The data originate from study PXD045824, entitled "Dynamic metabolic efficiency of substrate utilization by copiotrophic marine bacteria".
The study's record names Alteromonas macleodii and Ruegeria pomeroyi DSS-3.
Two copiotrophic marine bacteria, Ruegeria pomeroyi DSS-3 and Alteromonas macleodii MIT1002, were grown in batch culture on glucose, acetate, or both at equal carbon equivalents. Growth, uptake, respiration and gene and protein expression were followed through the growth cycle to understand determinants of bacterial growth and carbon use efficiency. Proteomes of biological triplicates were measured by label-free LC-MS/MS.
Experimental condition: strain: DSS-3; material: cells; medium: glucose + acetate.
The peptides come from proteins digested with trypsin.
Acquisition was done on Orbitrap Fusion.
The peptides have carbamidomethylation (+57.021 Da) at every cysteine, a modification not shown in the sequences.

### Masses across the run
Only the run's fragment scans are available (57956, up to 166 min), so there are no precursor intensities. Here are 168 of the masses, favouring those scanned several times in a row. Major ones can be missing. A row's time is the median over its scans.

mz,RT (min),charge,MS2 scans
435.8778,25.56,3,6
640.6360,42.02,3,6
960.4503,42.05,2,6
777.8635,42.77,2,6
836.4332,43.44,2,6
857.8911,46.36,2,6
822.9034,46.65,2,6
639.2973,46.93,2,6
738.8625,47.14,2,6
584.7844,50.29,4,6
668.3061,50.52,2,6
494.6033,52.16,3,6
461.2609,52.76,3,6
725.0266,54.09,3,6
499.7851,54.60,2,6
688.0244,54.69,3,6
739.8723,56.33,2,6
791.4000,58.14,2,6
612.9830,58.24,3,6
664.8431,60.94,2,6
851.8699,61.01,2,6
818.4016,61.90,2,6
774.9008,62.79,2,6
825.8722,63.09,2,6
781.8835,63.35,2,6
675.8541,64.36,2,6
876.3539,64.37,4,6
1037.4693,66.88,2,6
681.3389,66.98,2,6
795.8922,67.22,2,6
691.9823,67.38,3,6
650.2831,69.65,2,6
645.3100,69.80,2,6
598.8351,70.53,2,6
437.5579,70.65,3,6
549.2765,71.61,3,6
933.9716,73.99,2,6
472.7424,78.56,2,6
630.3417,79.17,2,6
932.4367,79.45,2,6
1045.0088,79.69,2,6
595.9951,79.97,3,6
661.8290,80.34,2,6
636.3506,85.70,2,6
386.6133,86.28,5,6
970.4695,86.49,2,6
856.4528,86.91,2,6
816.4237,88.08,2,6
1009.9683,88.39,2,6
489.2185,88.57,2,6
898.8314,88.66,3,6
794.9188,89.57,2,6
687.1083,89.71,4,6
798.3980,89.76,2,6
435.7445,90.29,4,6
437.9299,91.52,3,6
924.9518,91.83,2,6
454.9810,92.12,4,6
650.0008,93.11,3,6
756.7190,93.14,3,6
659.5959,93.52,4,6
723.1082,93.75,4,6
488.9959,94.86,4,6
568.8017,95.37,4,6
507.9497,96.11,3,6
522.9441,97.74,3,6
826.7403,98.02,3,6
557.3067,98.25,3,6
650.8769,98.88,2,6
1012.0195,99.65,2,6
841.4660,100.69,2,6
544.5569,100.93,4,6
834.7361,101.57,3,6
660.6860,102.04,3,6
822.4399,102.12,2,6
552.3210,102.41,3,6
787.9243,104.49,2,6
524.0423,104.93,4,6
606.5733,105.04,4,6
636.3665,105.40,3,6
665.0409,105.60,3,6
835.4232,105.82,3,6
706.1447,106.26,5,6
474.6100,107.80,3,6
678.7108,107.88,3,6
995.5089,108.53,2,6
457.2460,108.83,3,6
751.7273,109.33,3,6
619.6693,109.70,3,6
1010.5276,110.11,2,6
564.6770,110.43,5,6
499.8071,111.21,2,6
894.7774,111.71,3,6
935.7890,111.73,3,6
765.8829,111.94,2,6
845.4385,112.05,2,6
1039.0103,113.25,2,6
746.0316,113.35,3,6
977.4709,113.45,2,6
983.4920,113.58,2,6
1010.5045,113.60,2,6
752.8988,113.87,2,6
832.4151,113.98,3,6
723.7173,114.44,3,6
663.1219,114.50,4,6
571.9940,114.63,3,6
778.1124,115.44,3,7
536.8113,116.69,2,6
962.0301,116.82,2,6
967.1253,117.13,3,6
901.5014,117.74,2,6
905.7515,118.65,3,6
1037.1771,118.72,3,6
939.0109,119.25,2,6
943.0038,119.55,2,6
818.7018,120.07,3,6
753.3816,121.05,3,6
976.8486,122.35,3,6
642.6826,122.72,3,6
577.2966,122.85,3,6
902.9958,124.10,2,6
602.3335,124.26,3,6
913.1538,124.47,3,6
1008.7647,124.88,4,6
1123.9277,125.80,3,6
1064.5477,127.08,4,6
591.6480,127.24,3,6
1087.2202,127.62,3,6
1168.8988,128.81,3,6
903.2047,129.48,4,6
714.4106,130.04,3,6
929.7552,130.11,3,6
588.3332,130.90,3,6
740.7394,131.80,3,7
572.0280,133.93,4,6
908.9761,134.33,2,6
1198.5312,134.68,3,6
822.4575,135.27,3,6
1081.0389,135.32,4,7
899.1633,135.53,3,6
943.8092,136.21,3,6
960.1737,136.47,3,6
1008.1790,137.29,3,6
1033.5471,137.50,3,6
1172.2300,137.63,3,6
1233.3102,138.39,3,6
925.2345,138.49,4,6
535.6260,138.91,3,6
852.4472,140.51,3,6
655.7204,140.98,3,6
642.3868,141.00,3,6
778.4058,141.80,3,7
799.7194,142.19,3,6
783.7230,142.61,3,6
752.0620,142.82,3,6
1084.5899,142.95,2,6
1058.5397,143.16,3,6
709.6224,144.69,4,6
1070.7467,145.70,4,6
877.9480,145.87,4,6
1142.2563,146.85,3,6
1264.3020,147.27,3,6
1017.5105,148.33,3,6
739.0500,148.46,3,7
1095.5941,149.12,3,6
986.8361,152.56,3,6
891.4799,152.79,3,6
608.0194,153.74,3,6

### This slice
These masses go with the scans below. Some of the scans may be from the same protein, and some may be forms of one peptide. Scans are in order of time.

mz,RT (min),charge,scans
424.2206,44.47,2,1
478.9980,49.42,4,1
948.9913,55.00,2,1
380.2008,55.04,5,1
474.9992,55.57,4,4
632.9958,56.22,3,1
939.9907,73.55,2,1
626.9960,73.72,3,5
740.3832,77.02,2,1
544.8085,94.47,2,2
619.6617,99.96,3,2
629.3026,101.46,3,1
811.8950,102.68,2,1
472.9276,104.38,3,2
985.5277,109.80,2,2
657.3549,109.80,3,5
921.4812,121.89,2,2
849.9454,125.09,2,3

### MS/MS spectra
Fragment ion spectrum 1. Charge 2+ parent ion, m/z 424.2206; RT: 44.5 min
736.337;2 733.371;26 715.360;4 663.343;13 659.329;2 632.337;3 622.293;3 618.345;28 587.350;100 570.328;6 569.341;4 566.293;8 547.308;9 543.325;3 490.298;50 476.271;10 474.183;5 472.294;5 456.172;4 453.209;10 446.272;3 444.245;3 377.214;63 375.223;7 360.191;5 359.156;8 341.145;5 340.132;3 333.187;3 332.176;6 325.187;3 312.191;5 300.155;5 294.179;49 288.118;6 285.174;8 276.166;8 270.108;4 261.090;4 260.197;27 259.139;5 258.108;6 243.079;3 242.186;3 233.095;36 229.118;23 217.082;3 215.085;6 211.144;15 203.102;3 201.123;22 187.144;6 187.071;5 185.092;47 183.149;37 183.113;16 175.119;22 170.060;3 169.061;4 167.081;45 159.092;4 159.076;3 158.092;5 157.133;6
Peak assignments: 158.092 = y1-NH3 | 175.119 = y1 | 183.149 = int(PL-CO) | 185.092 = int(TT-H2O) | 203.102 = int(TT) | 211.144 = int(PL) | 233.095 = a2 | 243.079 = b2-H2O | 259.139 = y2-NH3 | 261.090 = b2 | 276.166 = y2 | 285.174 = y5-H2O 2+ | 294.179 = y5 2+ | 312.191 = int(PLT) | 340.132 = b3-H2O | 360.191 = y3-NH3 | 377.214 = y3 | 490.298 = y4 | 569.341 = y5-H2O | 570.328 = y5-NH3 | 587.350 = y5
Proposed sequence: EMPLTTR - firm, 99%
From: Uracil phosphoribosyltransferase (upp, Q5LPC2)

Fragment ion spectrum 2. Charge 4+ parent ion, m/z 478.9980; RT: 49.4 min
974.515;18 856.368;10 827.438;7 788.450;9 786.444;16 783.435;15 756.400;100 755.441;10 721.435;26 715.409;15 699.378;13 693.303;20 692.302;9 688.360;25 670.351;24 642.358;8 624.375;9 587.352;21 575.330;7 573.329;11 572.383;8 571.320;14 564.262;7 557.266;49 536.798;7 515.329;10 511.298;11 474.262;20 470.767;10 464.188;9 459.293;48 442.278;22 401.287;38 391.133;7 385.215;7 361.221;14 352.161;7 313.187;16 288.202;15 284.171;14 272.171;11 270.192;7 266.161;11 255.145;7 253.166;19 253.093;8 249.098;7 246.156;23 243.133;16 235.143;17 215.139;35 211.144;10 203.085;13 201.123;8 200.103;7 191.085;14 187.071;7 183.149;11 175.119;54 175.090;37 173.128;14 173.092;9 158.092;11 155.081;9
Peak assignments: 266.161 = y2-H2O | 284.171 = y2 | 361.221 = y6 2+ | 464.188 = b4-CH4SO | 511.298 = y4 | 536.798 = y9 2+ | 721.435 = y6
Proposed sequence: M[Oxidation]NEHLTVVDHPLVQHK - good, 90%
From: Uracil phosphoribosyltransferase (upp, Q5LPC2)
Likely interfering peptide: LRDGDLLR, 2+, precursor 479.28. Ions: 175.119 = y1 | 270.192 = b2 | 288.202 = y2 | 401.287 = y3 | 557.266 = b5 | 670.351 = b6 | 688.360 = y6 | 783.435 = b7

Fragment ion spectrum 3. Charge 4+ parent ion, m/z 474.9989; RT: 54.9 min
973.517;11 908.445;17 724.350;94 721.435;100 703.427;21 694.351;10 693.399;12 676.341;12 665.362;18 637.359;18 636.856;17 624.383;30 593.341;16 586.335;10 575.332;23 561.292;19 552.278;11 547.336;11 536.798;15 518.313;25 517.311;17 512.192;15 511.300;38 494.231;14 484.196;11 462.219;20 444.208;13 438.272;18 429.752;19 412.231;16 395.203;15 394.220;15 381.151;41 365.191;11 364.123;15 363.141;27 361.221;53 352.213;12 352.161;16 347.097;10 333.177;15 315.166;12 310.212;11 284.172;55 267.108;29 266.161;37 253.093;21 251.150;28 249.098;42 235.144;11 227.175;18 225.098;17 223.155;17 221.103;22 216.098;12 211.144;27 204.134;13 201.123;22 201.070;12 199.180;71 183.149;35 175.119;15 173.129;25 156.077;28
Against scan 2, this peptide measures about 16.00 Da lighter. The peaks in common include scan 2's y2, y4, y6, y6 2+ and y9 2+.
Peak assignments: 266.161 = y2-H2O | 284.172 = y2 | 310.212 = int(PLV) | 352.161 = int(VDH) | 361.221 = y6 2+ | 363.141 = int(NEH-H2O) | 365.191 = int(VQH) | 381.151 = int(NEH) | 394.220 = y3-H2O | 395.203 = y3-NH3 | 412.231 = y3 | 429.752 = y7 2+ | 438.272 = int(PLVQ) | 484.196 = a4 | 511.300 = y4 | 512.192 = b4 | 536.798 = y9 2+ | 575.332 = int(PLVQH) | 586.335 = y10 2+ | 624.383 = y5 | 636.856 = y11 2+ | 637.359 = y11 2+ 13C | 693.399 = y12 2+ | 721.435 = y6 | 973.517 = y8
Proposed sequence: MNEHLTVVDHPLVQHK - firm, 99%
From: Uracil phosphoribosyltransferase (upp, Q5LPC2)
Likely interfering peptide: LIYVEEGK, 2+, precursor 475.76. Ions: 204.134 = y2 | 227.175 = b2 | 333.177 = y3 | 462.219 = y4 | 561.292 = y5 | 724.350 = y6

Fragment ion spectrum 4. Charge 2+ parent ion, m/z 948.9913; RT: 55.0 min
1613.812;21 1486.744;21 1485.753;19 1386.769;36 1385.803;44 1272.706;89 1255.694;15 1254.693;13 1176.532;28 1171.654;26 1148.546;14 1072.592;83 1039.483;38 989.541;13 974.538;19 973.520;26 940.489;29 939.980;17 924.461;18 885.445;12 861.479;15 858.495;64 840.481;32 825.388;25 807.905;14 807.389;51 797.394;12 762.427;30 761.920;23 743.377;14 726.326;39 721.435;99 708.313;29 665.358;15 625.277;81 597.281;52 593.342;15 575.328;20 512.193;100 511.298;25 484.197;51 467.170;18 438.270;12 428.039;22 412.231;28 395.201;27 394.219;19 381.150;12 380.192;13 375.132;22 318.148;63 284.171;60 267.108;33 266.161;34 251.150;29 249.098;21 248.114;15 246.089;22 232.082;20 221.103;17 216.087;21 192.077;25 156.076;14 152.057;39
The same neutral mass as scan 3, at another charge and at about the same time. Recurring here: that scan's b4, y2, y3, y4, y6 and y8.
Peak assignments: 246.089 = b2 | 249.098 = int(EH-H2O) | 251.150 = int(HL) | 266.161 = y2-H2O | 267.108 = int(EH) | 284.171 = y2 | 375.132 = b3 | 380.192 = int(EHL) | 381.150 = int(NEH) | 394.219 = y3-H2O | 395.201 = y3-NH3 | 412.231 = y3 | 438.270 = int(PLVQ) | 484.197 = a4 | 511.298 = y4 | 512.193 = b4 | 575.328 = int(PLVQH) | 597.281 = a5 | 625.277 = b5 | 708.313 = b6-H2O | 721.435 = y6 | 726.326 = b6 | 743.377 = b13 2+ | 761.920 = y13 2+ | 762.427 = y13 2+ 13C | 797.394 = a7 | 807.389 = b7-H2O | 825.388 = b7 | 858.495 = y7 | 924.461 = b8 | 939.980 = precursor-H2O 2+ | 940.489 = precursor-NH3 2+ | 973.520 = y8 | 1039.483 = b9 | 1072.592 = y9 | 1148.546 = a10 | 1171.654 = y10 | 1176.532 = b10 | 1254.693 = y11-H2O | 1255.694 = y11-NH3 | 1272.706 = y11 | 1385.803 = y12 | 1485.753 = b13 | 1613.812 = b14
Proposed sequence: MNEHLTVVDHPLVQHK - firm, 99%
From: Uracil phosphoribosyltransferase (upp, Q5LPC2)

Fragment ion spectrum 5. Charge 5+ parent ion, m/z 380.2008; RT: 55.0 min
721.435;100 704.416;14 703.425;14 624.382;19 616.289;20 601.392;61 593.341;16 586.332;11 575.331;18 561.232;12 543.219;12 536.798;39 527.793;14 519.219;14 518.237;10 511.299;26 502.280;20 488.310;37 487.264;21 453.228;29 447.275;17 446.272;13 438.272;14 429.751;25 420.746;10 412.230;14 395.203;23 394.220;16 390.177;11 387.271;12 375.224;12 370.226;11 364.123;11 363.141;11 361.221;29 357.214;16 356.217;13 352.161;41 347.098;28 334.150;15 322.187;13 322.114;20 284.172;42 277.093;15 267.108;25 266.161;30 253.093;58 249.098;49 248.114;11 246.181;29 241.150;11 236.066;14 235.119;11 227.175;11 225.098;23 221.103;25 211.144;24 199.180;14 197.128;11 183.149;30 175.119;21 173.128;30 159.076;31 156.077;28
Same neutral mass as scan 4, at another charge and at about the same time. Recurring here: that scan's y2, y3, y4 and y6.
Peak assignments: 241.150 = y6 3+ | 266.161 = y2-H2O | 284.172 = y2 | 352.161 = int(VDH) | 361.221 = y6 2+ | 394.220 = y3-H2O | 395.203 = y3-NH3 | 412.230 = y3 | 429.751 = y7 2+ | 438.272 = int(PLVQ) | 447.275 = int(HPLV) | 487.264 = y8 2+ | 511.299 = y4 | 527.793 = y9-H2O 2+ | 536.798 = y9 2+ | 575.331 = int(PLVQH) | 586.332 = y10 2+ | 624.382 = y5 | 721.435 = y6
Proposed sequence: MNEHLTVVDHPLVQHK - firm, 99%
From: Uracil phosphoribosyltransferase (upp, Q5LPC2)

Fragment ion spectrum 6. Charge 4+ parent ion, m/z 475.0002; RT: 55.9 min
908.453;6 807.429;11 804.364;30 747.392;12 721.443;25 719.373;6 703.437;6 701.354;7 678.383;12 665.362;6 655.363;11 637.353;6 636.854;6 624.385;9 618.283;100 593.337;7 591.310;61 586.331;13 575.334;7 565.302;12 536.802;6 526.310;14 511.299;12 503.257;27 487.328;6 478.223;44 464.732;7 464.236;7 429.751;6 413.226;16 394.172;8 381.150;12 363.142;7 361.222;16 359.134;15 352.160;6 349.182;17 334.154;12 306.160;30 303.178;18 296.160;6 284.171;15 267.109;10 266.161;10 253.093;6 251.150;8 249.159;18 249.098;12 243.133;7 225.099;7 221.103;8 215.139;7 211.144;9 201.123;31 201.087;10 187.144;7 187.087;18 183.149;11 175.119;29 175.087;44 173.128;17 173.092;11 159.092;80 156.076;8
The same neutral mass as scan 4, in a different charge state. The peaks in common include scan 4's y2, y4 and y6.
Peak assignments: 266.161 = y2-H2O | 284.171 = y2 | 361.222 = y6 2+ | 429.751 = y7 2+ | 511.299 = y4 | 536.802 = y9 2+ | 586.331 = y10 2+ | 624.385 = y5 | 636.854 = y11 2+ | 637.353 = y11 2+ 13C | 721.443 = y6
Proposed sequence: MNEHLTVVDHPLVQHK - good, 90%
From: Uracil phosphoribosyltransferase (upp, Q5LPC2)

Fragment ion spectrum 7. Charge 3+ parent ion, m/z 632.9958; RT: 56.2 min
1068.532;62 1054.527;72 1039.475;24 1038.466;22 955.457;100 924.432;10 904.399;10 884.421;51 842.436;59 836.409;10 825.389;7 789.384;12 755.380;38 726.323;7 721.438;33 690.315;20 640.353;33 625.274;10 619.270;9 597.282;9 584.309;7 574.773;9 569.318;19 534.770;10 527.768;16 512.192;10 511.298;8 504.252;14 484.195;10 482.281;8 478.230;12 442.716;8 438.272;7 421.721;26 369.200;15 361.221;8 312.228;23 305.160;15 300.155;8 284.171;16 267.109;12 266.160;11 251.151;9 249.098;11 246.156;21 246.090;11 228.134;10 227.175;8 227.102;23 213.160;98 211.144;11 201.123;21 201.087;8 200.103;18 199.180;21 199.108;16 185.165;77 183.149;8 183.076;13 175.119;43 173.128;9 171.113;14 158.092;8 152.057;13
The same neutral mass as scan 3, at another charge. Recurring here: scan 3's b4, y2, y4, y6 and y6 2+.
Peak assignments: 246.090 = b2 | 266.160 = y2-H2O | 284.171 = y2 | 361.221 = y6 2+ | 484.195 = a4 | 511.298 = y4 | 512.192 = b4 | 597.282 = a5 | 625.274 = b5 | 721.438 = y6 | 726.323 = b6 | 825.389 = b7 | 1039.475 = b9
Proposed sequence: MNEHLTVVDHPLVQHK - good, 90%
From: Uracil phosphoribosyltransferase (upp, Q5LPC2)

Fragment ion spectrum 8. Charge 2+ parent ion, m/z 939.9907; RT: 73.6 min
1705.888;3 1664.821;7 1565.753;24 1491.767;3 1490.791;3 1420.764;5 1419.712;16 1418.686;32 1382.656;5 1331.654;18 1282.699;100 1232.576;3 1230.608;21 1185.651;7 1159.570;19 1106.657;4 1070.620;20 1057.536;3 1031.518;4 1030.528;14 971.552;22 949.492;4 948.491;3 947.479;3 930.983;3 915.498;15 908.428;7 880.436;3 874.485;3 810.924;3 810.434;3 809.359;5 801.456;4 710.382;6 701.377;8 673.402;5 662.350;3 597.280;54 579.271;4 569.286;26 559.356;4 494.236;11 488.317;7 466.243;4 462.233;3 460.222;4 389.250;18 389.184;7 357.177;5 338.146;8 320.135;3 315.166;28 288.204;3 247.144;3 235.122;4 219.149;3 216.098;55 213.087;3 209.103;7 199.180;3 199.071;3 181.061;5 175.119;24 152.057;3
Peak assignments: 175.119 = y1 | 209.103 = int(AH) | 213.087 = int(PD) | 320.135 = int(EAH-H2O) | 338.146 = int(EAH) | 389.184 = b3 | 460.222 = b4 | 466.243 = int(KEAH) | 494.236 = b9-H2O 2+ | 569.286 = a5 | 579.271 = b5-H2O | 597.280 = b5 | 662.350 = y6 | 701.377 = y13-H2O 2+ | 710.382 = y13 2+ | 809.359 = b7 | 880.436 = a8 | 908.428 = b8 | 930.983 = precursor-H2O 2+ | 971.552 = y9 | 1070.620 = y10 | 1185.651 = y11 | 1282.699 = y12 | 1490.791 = y14
Proposed sequence: MKEAHPDVPIVTASLDR - firm, 99%
From: Uracil phosphoribosyltransferase (upp, Q5LPC2)
Likely interfering peptide: SQVFSTAEDNQNAVTIR, 2+, precursor 940.46. Ions: 216.098 = b2 | 288.204 = y2 | 315.166 = b3 | 389.250 = y3 | 462.233 = b4 | 488.317 = y4 | 559.356 = y5 | 673.402 = y6 | 801.456 = y7 | 915.498 = y8 | 1030.528 = y9 | 1159.570 = y10 | 1230.608 = y11 | 1331.654 = y12 | 1418.686 = y13 | 1565.753 = y14 | 1664.821 = y15

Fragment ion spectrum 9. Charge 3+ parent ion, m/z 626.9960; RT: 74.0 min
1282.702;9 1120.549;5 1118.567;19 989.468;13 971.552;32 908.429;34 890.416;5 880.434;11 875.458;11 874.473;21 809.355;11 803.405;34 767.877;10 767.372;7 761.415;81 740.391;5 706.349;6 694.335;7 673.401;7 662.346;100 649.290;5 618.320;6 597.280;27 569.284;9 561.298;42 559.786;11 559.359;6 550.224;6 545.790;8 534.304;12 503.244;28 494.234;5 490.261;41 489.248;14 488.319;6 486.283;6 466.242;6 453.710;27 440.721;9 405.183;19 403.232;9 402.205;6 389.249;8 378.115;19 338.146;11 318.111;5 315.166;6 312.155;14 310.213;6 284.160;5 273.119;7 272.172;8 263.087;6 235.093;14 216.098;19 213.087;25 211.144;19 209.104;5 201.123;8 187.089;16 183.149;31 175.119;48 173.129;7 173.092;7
The same neutral mass as scan 8, in a different charge state and at about the same time. Recurring here: that scan's b5, b7, b8, y1, y6, y9 and y12.
Peak assignments: 173.092 = int(TA) | 173.129 = int(VT-CO) | 175.119 = y1 | 183.149 = int(PI-CO) | 201.123 = int(VT) | 209.104 = int(AH) | 211.144 = int(PI) | 213.087 = int(PD) | 273.119 = y2-NH3 | 310.213 = int(VPI) | 312.155 = int(PDV) | 338.146 = int(EAH) | 403.232 = y3 | 405.183 = b7 2+ | 466.242 = int(KEAH) | 486.283 = y9 2+ | 490.261 = y4 | 503.244 = b9 2+ | 559.786 = b10 2+ | 561.298 = y5 | 569.284 = a5 | 597.280 = b5 | 662.346 = y6 | 694.335 = b6 | 761.415 = y7 | 809.355 = b7 | 874.473 = y16 2+ | 880.434 = a8 | 890.416 = b8-H2O | 908.429 = b8 | 971.552 = y9 | 1118.567 = b10 | 1282.702 = y12
Proposed sequence: MKEAHPDVPIVTASLDR - firm, 99%
From: Uracil phosphoribosyltransferase (upp, Q5LPC2)

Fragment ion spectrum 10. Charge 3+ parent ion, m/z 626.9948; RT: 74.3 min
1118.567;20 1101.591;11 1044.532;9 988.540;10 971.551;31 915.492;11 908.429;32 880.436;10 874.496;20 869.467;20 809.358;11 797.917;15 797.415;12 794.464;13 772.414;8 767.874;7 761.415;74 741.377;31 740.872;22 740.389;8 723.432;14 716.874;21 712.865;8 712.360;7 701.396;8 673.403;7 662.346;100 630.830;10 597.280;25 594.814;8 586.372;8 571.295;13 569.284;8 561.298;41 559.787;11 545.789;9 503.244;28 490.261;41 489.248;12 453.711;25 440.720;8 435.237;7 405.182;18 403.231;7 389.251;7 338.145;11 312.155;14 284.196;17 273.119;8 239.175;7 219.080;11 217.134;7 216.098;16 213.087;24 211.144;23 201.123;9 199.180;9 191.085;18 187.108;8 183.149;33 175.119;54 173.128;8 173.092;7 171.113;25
The same precursor as scan 9 and at about the same time. Recurring here: that scan's b10 2+, y1, y3, y4, y5, y6, y7 and y9.
Peak assignments: 173.092 = int(TA) | 173.128 = int(VT-CO) | 175.119 = y1 | 183.149 = int(PI-CO) | 201.123 = int(VT) | 211.144 = int(PI) | 213.087 = int(PD) | 273.119 = y2-NH3 | 312.155 = int(PDV) | 338.145 = int(EAH) | 403.231 = y3 | 405.182 = b7 2+ | 490.261 = y4 | 503.244 = b9 2+ | 559.787 = b10 2+ | 561.298 = y5 | 569.284 = a5 | 597.280 = b5 | 662.346 = y6 | 761.415 = y7 | 809.358 = b7 | 874.496 = y8 | 880.436 = a8 | 908.429 = b8 | 971.551 = y9 | 1118.567 = b10
Proposed sequence: MKEAHPDVPIVTASLDR - firm, 99%
From: Uracil phosphoribosyltransferase (upp, Q5LPC2)

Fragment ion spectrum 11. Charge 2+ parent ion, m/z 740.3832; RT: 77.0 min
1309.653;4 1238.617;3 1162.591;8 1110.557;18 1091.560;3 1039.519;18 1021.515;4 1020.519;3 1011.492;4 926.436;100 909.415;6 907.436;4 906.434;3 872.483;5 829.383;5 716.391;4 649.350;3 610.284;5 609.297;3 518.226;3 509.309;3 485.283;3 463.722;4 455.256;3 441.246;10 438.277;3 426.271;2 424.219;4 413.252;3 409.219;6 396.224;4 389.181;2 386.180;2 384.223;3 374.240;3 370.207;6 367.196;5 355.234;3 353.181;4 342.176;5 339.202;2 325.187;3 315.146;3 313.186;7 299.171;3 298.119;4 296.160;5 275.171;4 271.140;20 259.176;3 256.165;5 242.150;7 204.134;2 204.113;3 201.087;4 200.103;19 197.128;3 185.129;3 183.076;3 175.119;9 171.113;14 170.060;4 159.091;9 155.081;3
Peak assignments: 155.081 = int(PG) | 171.113 = b2 | 175.119 = y1 | 183.076 = int(AE-H2O) | 185.129 = int(AL) | 200.103 = int(AQ) | 201.087 = int(AE) | 242.150 = b3 | 271.140 = int(AQA) | 299.171 = int(VAQ) | 313.186 = int(QAL) | 339.202 = int(ALPG) | 353.181 = b4-NH3 | 370.207 = b4 | 384.223 = int(AQAL) | 389.181 = int(PGYA) | 409.219 = y3 | 413.252 = a5 | 424.219 = b5-NH3 | 441.246 = b5 | 463.722 = y8 2+ | 518.226 = int(PGYAE) | 609.297 = y5 | 829.383 = y7 | 909.415 = y8-NH3 | 926.436 = y8 | 1021.515 = y9-H2O | 1039.519 = y9 | 1110.557 = y10 | 1238.617 = y11 | 1309.653 = y12
Proposed sequence: AVAQALPGYAEAYR - firm, 99%
From: Glycosyl transferase, group 1 family protein (SPO0554, Q5LVZ0)

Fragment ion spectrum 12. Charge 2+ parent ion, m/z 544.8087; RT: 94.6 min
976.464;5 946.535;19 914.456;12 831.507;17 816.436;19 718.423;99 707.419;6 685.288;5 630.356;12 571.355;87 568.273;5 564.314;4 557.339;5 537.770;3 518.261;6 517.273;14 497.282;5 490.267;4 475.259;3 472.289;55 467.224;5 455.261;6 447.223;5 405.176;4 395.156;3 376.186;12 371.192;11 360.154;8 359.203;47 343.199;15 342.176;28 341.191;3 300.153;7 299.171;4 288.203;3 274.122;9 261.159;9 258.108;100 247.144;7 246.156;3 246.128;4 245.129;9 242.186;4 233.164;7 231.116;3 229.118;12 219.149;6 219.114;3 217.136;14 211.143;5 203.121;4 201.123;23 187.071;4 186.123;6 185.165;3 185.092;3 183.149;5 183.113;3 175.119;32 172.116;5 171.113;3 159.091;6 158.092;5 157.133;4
Peak assignments: 158.092 = y1-NH3 | 175.119 = y1 | 183.149 = int(LP-CO) | 185.092 = int(PS) | 187.071 = int(AD) | 201.123 = int(DL-CO) | 211.143 = int(LP) | 219.149 = int(FV-CO) | 229.118 = int(DL) | 233.164 = int(LF-CO) | 247.144 = int(FV) | 258.108 = b3 | 261.159 = int(LF) | 300.153 = int(ADL) | 341.191 = y3-H2O | 342.176 = y3-NH3 | 343.199 = a4 | 359.203 = y3 | 371.192 = b4 | 376.186 = int(DLF) | 447.223 = int(ADLF) | 455.261 = y4-NH3 | 472.289 = y4 | 490.267 = a5 | 518.261 = b5 | 571.355 = y5 | 718.423 = y6 | 831.507 = y7 | 946.535 = y8
Proposed sequence: AADLFVLPSR - firm, 99%
From: Glycosyl transferase, group 1 family protein (SPO0554, Q5LVZ0)

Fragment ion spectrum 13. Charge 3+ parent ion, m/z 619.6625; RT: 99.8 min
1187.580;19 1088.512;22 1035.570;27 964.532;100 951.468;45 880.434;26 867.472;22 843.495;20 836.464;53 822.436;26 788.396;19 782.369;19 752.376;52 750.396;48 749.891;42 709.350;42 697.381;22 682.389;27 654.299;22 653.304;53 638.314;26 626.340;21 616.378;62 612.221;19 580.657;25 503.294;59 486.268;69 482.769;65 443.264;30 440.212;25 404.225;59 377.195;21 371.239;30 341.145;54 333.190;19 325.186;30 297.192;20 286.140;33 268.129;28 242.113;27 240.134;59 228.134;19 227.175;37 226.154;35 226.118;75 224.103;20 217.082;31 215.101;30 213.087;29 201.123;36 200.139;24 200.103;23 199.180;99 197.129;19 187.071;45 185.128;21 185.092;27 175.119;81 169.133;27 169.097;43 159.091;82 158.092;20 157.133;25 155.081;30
Peak assignments: 158.092 = y1-NH3 | 175.119 = y1 | 199.180 = a2 | 226.118 = int(APG) | 227.175 = b2 | 482.769 = y9 2+ | 626.340 = y5 | 867.472 = y8 | 964.532 = y9 | 1035.570 = y10
Proposed sequence: LLSEFTMAPGIAHLSNR - good, 90%
From: Glycosyl transferase, group 1 family protein (SPO0554, Q5LVZ0)
Likely interfering peptide: EGVAQVFEAMR, 2+, precursor 618.81. Ions: 187.071 = b2 | 286.140 = b3 | 377.195 = y3 | 653.304 = y5 | 752.376 = y6 | 880.434 = y7 | 951.468 = y8

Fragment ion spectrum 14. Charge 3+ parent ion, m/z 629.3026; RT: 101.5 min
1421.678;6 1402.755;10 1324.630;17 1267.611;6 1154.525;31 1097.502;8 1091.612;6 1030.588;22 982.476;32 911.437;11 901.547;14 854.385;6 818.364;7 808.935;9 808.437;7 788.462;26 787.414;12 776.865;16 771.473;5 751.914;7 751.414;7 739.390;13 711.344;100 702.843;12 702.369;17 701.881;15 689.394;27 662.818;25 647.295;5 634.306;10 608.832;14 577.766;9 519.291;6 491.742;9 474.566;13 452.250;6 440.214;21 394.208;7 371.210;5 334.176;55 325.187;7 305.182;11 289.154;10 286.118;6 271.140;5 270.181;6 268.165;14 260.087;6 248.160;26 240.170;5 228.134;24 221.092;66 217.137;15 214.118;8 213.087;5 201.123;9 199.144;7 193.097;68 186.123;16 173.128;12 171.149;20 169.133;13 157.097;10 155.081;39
Peak assignments: 155.081 = int(PG) | 193.097 = a2 | 221.092 = b2 | 228.134 = int(GLG) | 248.160 = y2 | 268.165 = int(PGL) | 305.182 = y3 | 325.187 = int(PGLG) | 334.176 = b3 | 440.214 = int(PGLGD) | 452.250 = y4 | 491.742 = y9 2+ | 577.766 = y11 2+ | 634.306 = y12 2+ | 662.818 = y13 2+ | 711.344 = y14 2+ | 739.390 = y6 | 776.865 = y15 2+ | 911.437 = y8 | 982.476 = y9 | 1097.502 = y10 | 1154.525 = y11 | 1267.611 = y12 | 1324.630 = y13 | 1421.678 = y14
Proposed sequence: GYIMPGLGDAGDRMFGTK - firm, 99%
From: Uracil phosphoribosyltransferase (upp, Q5LPC2)
Likely interfering peptide: GVINVGDSIEIVGIRDTK, 3+, precursor 629.02. Ions: 157.097 = b2 | 270.181 = b3 | 519.291 = y4 | 689.394 = y6 | 788.462 = y7 | 901.547 = y8 | 1030.588 = y9 | 1402.755 = y13

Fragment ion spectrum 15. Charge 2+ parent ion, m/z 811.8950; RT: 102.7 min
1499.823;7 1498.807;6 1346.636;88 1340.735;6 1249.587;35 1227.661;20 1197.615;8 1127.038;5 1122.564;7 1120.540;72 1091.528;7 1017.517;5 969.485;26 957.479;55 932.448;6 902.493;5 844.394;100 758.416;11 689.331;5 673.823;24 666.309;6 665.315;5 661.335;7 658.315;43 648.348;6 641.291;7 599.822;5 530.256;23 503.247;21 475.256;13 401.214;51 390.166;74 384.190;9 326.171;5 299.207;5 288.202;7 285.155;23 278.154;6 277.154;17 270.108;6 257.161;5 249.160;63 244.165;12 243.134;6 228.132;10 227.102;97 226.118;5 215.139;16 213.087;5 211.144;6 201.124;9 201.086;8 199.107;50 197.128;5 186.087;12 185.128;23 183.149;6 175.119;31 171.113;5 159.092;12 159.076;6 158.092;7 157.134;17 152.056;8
Peak assignments: 158.092 = y1-NH3 | 159.092 = Imm-W | 175.119 = y1 | 183.149 = int(LP-CO) | 199.107 = int(PE-CO) | 211.144 = int(LP) | 227.102 = int(PE) | 249.160 = a2 | 277.154 = b2 | 384.190 = y3-NH3 | 390.166 = int(PEY) | 401.214 = y3 | 475.256 = a4 | 503.247 = b4 | 530.256 = y4 | 641.291 = y5-NH3 | 658.315 = y5 | 665.315 = y10-NH3 2+ | 666.309 = b5 | 673.823 = y10 2+ | 689.331 = int(PEYLW) | 844.394 = y6 | 957.479 = y7 | 1120.540 = y8 | 1249.587 = y9 | 1346.636 = y10
Proposed sequence: YLPEYLWQEPER - firm, 99%
From: Glycosyl transferase, group 1 family protein (SPO0554, Q5LVZ0)

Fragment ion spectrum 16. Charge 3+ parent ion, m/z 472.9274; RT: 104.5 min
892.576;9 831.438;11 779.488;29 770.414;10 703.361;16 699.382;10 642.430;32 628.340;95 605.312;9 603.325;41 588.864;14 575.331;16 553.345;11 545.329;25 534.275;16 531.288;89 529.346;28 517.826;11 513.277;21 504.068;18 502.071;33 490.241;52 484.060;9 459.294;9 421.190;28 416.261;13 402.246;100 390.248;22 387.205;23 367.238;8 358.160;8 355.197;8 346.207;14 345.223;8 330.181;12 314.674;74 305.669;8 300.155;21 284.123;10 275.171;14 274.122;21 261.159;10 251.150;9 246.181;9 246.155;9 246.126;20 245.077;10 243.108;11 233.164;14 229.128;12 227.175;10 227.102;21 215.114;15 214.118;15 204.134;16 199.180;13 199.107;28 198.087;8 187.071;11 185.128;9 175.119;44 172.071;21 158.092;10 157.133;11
Peak assignments: 157.133 = int(LA-CO) | 158.092 = y1-NH3 | 175.119 = y1 | 185.128 = int(LA) | 187.071 = int(EG) | 199.107 = int(PE-CO) | 199.180 = int(LL-CO) | 227.102 = int(PE) | 227.175 = int(LL) | 229.128 = y2-NH3 | 233.164 = a2 | 246.126 = int(LC-CO) | 246.155 = y2 | 261.159 = b2 | 274.122 = int(LC) | 284.123 = int(PEG) | 305.669 = y6-H2O 2+ | 314.674 = y6 2+ | 345.223 = y3 | 387.205 = int(LCL) | 402.246 = y4 | 421.190 = b3 | 513.277 = y5-H2O | 531.288 = y5 | 534.275 = b4 | 628.340 = y6 | 699.382 = y7 | 770.414 = y8
Proposed sequence: FLCLLAAPEGVAR - firm, 99%
From: Uracil phosphoribosyltransferase (upp, Q5LPC2)
Likely interfering peptide: GGGAAAAALHLIALGR, 3+, precursor 473.61. Ions: 172.071 = b3 | 243.108 = b4 | 416.261 = y4 | 529.346 = y5 | 642.430 = y6 | 779.488 = y7 | 892.576 = y8

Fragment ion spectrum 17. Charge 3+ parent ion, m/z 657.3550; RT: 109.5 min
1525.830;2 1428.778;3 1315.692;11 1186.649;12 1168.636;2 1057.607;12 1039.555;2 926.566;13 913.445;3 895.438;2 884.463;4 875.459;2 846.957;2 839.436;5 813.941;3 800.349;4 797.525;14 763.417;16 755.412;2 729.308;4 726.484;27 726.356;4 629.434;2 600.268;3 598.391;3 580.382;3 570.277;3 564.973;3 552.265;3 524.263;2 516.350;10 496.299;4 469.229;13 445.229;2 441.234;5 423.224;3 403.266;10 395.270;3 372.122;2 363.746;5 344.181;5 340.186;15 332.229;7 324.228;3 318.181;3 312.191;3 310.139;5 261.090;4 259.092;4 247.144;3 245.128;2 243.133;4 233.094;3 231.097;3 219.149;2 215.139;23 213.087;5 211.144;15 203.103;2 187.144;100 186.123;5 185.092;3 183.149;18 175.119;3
Peak assignments: 183.149 = int(PL-CO) | 186.123 = int(GK) | 187.144 = a2 | 203.103 = int(ET-CO) | 211.144 = int(PL) | 213.087 = int(ET-H2O) | 215.139 = b2 | 231.097 = int(ET) | 233.094 = int(EM-CO) | 243.133 = int(IE) | 259.092 = int(EE) | 261.090 = int(EM) | 312.191 = int(TPL) | 324.228 = int(PIL) | 332.229 = y3 | 340.186 = int(PLE) | 344.181 = b3 | 363.746 = y7 2+ | 403.266 = y4 | 441.234 = int(IETP) | 445.229 = b4 | 469.229 = int(PLEE) | 516.350 = y5 | 580.382 = int(PILAGK) | 600.268 = int(PLEEM) | 629.434 = y6 | 726.484 = y7 | 729.308 = int(PLEEME) | 763.417 = y14 2+ | 797.525 = y8 | 813.941 = y15 2+ | 895.438 = b8-H2O | 913.445 = b8 | 926.566 = y9 | 1057.607 = y10 | 1168.636 = y11-H2O | 1186.649 = y11 | 1315.692 = y12 | 1428.778 = y13 | 1525.830 = y14
Proposed sequence: TIETPLEEMEAPILAGKK - firm, 99%
From: Uracil phosphoribosyltransferase (upp, Q5LPC2)

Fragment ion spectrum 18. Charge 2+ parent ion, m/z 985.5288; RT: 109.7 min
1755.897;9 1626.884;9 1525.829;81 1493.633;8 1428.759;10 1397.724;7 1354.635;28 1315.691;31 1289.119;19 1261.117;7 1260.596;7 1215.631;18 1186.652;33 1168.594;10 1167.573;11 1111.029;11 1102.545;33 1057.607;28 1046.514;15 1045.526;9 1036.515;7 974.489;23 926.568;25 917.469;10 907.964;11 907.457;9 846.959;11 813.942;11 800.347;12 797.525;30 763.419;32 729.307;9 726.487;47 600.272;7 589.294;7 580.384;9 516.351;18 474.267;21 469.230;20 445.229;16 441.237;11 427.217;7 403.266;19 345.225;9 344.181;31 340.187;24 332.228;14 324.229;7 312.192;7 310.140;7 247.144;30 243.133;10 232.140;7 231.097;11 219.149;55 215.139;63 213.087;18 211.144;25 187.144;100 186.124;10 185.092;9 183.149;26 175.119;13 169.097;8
Same neutral mass as scan 17, in a different charge state and at about the same time. Recurring here: scan 17's y8, y9, y10, y11, y12, y14, y14 2+ and y15 2+.
Peak assignments: 169.097 = int(AP) | 183.149 = int(PL-CO) | 186.124 = int(GK) | 187.144 = a2 | 211.144 = int(PL) | 213.087 = int(ET-H2O) | 215.139 = b2 | 231.097 = int(ET) | 243.133 = int(IE) | 312.192 = int(TPL) | 324.229 = int(PIL) | 332.228 = y3 | 340.187 = int(PLE) | 344.181 = b3 | 403.266 = y4 | 427.217 = b4-H2O | 441.237 = int(IETP) | 445.229 = b4 | 469.230 = int(PLEE) | 516.351 = y5 | 580.384 = int(PILAGK) | 600.272 = int(PLEEM) | 726.487 = y7 | 729.307 = int(PLEEME) | 763.419 = y14 2+ | 797.525 = y8 | 813.942 = y15 2+ | 926.568 = y9 | 1057.607 = y10 | 1186.652 = y11 | 1315.691 = y12 | 1525.829 = y14 | 1626.884 = y15
Proposed sequence: TIETPLEEMEAPILAGKK - firm, 99%
From: Uracil phosphoribosyltransferase (upp, Q5LPC2)
Likely interfering peptide: FVMGGELEYDRVNNDLGAGGGTLDEIGR, 3+, precursor 985.47. Ions: 175.119 = y1 | 232.140 = y2 | 247.144 = b2 | 345.225 = y3 | 474.267 = y4 | 589.294 = y5 | 917.469 = y9 | 974.489 = y10 | 1045.526 = y11 | 1102.545 = y12 | 1215.631 = y13

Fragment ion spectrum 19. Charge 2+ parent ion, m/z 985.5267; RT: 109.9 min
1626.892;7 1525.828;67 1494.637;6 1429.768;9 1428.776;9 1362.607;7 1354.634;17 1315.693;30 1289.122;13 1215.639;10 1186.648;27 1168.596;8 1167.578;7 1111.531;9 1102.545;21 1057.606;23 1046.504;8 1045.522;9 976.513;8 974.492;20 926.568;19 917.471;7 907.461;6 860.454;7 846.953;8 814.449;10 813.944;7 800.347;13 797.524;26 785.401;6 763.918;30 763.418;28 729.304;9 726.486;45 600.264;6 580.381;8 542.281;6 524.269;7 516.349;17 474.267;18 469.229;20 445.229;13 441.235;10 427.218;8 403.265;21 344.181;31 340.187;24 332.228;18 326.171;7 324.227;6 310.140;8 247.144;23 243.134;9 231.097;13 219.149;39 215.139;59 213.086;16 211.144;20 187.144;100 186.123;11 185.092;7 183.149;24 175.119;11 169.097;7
The same precursor as scan 18 and at about the same time. Recurring here: that scan's y8, y9, y10, y11, y12, y14, y14 2+ and y15 2+.
Peak assignments: 169.097 = int(AP) | 183.149 = int(PL-CO) | 186.123 = int(GK) | 187.144 = a2 | 211.144 = int(PL) | 213.086 = int(ET-H2O) | 215.139 = b2 | 231.097 = int(ET) | 243.134 = int(IE) | 324.227 = int(PIL) | 326.171 = b3-H2O | 332.228 = y3 | 340.187 = int(PLE) | 344.181 = b3 | 403.265 = y4 | 427.218 = b4-H2O | 441.235 = int(IETP) | 445.229 = b4 | 469.229 = int(PLEE) | 516.349 = y5 | 524.269 = b5-H2O | 542.281 = b5 | 580.381 = int(PILAGK) | 726.486 = y7 | 763.418 = y14 2+ | 763.918 = y14 2+ 13C | 797.524 = y8 | 813.944 = y15 2+ | 814.449 = y15 2+ 13C | 926.568 = y9 | 1057.606 = y10 | 1186.648 = y11 | 1315.693 = y12 | 1428.776 = y13 | 1429.768 = y13 13C | 1525.828 = y14
Proposed sequence: TIETPLEEMEAPILAGKK - firm, 99%
From: Uracil phosphoribosyltransferase (upp, Q5LPC2)
Likely interfering peptide: FVMGGELEYDRVNNDLGAGGGTLDEIGR, 3+, precursor 985.47. Ions: 175.119 = y1 | 247.144 = b2 | 474.267 = y4 | 917.471 = y9 | 974.492 = y10 | 1045.522 = y11 | 1102.545 = y12 | 1215.639 = y13

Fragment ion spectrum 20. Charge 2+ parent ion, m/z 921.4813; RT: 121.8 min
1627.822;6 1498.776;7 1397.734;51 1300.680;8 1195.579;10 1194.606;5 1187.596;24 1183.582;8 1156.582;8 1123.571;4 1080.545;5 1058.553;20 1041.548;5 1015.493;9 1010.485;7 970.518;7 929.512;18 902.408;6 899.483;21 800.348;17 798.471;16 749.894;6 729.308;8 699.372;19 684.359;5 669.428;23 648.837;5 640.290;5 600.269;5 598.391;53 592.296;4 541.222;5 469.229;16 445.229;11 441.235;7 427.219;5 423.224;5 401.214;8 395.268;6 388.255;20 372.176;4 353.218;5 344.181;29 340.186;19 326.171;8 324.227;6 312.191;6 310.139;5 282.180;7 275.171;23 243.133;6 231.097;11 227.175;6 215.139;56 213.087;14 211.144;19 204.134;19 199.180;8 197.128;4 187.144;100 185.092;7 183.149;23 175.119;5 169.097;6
Against scan 19, the neutral mass is about 128.09 Da lighter. The peaks in common include that scan's b2, b3 and b4. Moved by the same mass: scan 19's y3 to 204.134 (y2 here), y4 to 275.171 (y3 here), y5 to 388.255 (y4 here), y7 to 598.391 (y6 here), y8 to 669.428 (y7 here).
Peak assignments: 169.097 = int(AP) | 183.149 = int(PL-CO) | 187.144 = a2 | 197.128 = b2-H2O | 199.180 = int(IL-CO) | 204.134 = y2 | 211.144 = int(PL) | 213.087 = int(ET-H2O) | 215.139 = b2 | 227.175 = int(IL) | 231.097 = int(ET) | 243.133 = int(IE) | 275.171 = y3 | 282.180 = int(API) | 312.191 = int(TPL) | 324.227 = int(PIL) | 326.171 = b3-H2O | 340.186 = int(PLE) | 344.181 = b3 | 372.176 = int(LEE) | 388.255 = y4 | 395.268 = int(APIL) | 427.219 = b4-H2O | 441.235 = int(IETP) | 445.229 = b4 | 469.229 = int(PLEE) | 598.391 = y6 | 600.269 = int(PLEEM) | 669.428 = y7 | 699.372 = y13 2+ | 729.308 = int(PLEEME) | 749.894 = y14 2+ | 798.471 = y8 | 929.512 = y9 | 1058.553 = y10 | 1187.596 = y11 | 1300.680 = y12 | 1397.734 = y13 | 1498.776 = y14 | 1627.822 = y15
Proposed sequence: TIETPLEEMEAPILAGK - firm, 99%
From: Uracil phosphoribosyltransferase (upp, Q5LPC2)
Likely interfering peptide: LTELDSQDIPALAAAVDAAPEGEQVIK, 3+, precursor 922.15. Ions: 899.483 = y8 | 902.408 = b8 | 970.518 = y9 | 1015.493 = b9 | 1156.582 = y11 | 1183.582 = b11

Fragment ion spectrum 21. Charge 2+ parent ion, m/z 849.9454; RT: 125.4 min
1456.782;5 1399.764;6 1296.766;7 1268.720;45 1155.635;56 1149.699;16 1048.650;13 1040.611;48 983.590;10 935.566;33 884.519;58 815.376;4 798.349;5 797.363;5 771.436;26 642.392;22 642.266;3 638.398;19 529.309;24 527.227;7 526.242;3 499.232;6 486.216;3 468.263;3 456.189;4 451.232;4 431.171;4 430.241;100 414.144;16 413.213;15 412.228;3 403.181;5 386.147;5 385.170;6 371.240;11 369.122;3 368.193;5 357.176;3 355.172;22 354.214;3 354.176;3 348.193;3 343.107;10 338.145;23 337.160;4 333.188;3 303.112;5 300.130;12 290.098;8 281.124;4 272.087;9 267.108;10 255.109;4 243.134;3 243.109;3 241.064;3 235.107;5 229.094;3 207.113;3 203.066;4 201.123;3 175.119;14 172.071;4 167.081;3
Peak assignments: 172.071 = int(GN) | 175.119 = y1 | 229.094 = int(GNG) | 243.109 = b3 | 243.134 = int(LE) | 300.130 = b4 | 303.112 = int(NGM) | 333.188 = y3 | 412.228 = y4-H2O | 413.213 = y4-NH3 | 414.144 = b5-NH3 | 430.241 = y4 | 431.171 = b5 | 526.242 = b6-H2O | 527.227 = b6-NH3 | 529.309 = y5 | 642.392 = y6 | 771.436 = y7 | 797.363 = b9-H2O | 798.349 = b9-NH3 | 815.376 = b9 | 884.519 = y8 | 983.590 = y9 | 1040.611 = y10 | 1155.635 = y11 | 1268.720 = y12 | 1399.764 = y13 | 1456.782 = y14
Proposed sequence: AGNGMLDGVLELVPSAR - firm, 99%
From: Uracil phosphoribosyltransferase (upp, Q5LPC2)

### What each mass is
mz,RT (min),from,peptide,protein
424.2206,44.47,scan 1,EMPLTTR,upp
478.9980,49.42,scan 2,M[Oxidation]NEHLTVVDHPLVQHK,upp
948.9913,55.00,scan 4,MNEHLTVVDHPLVQHK,upp
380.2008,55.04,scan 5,MNEHLTVVDHPLVQHK,upp
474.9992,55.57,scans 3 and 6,MNEHLTVVDHPLVQHK,upp
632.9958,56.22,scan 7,MNEHLTVVDHPLVQHK,upp
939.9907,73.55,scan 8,MKEAHPDVPIVTASLDR,upp
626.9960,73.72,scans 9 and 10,MKEAHPDVPIVTASLDR,upp
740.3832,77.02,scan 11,AVAQALPGYAEAYR,"Glycosyl transferase, group 1 family protein (Q5LVZ0)"
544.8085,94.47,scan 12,AADLFVLPSR,"Glycosyl transferase, group 1 family protein (Q5LVZ0)"
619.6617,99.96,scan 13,LLSEFTMAPGIAHLSNR,"Glycosyl transferase, group 1 family protein (Q5LVZ0)"
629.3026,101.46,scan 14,GYIMPGLGDAGDRMFGTK,upp
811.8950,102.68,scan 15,YLPEYLWQEPER,"Glycosyl transferase, group 1 family protein (Q5LVZ0)"
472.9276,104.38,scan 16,FLCLLAAPEGVAR,upp
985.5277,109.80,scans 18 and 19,TIETPLEEMEAPILAGKK,upp
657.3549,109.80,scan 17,TIETPLEEMEAPILAGKK,upp
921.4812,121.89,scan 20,TIETPLEEMEAPILAGK,upp
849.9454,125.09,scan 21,AGNGMLDGVLELVPSAR,upp

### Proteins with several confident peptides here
- Scans 1, 2, 3, 4, 5, 6, 7, 8, 9, 10, 14, 16, 17, 18, 19, 20 and 21: 8 peptides of Uracil phosphoribosyltransferase (upp, Q5LPC2). These scans cover residues 1-16, 48-72, 81-97, 158-187 and 193-210 of its 210 residues.
- Scans 11, 12, 13 and 15: 4 peptides of Glycosyl transferase, group 1 family protein (SPO0554, Q5LVZ0). These scans cover residues 63-74, 80-93, 304-313 and 390-406 of its 414 residues.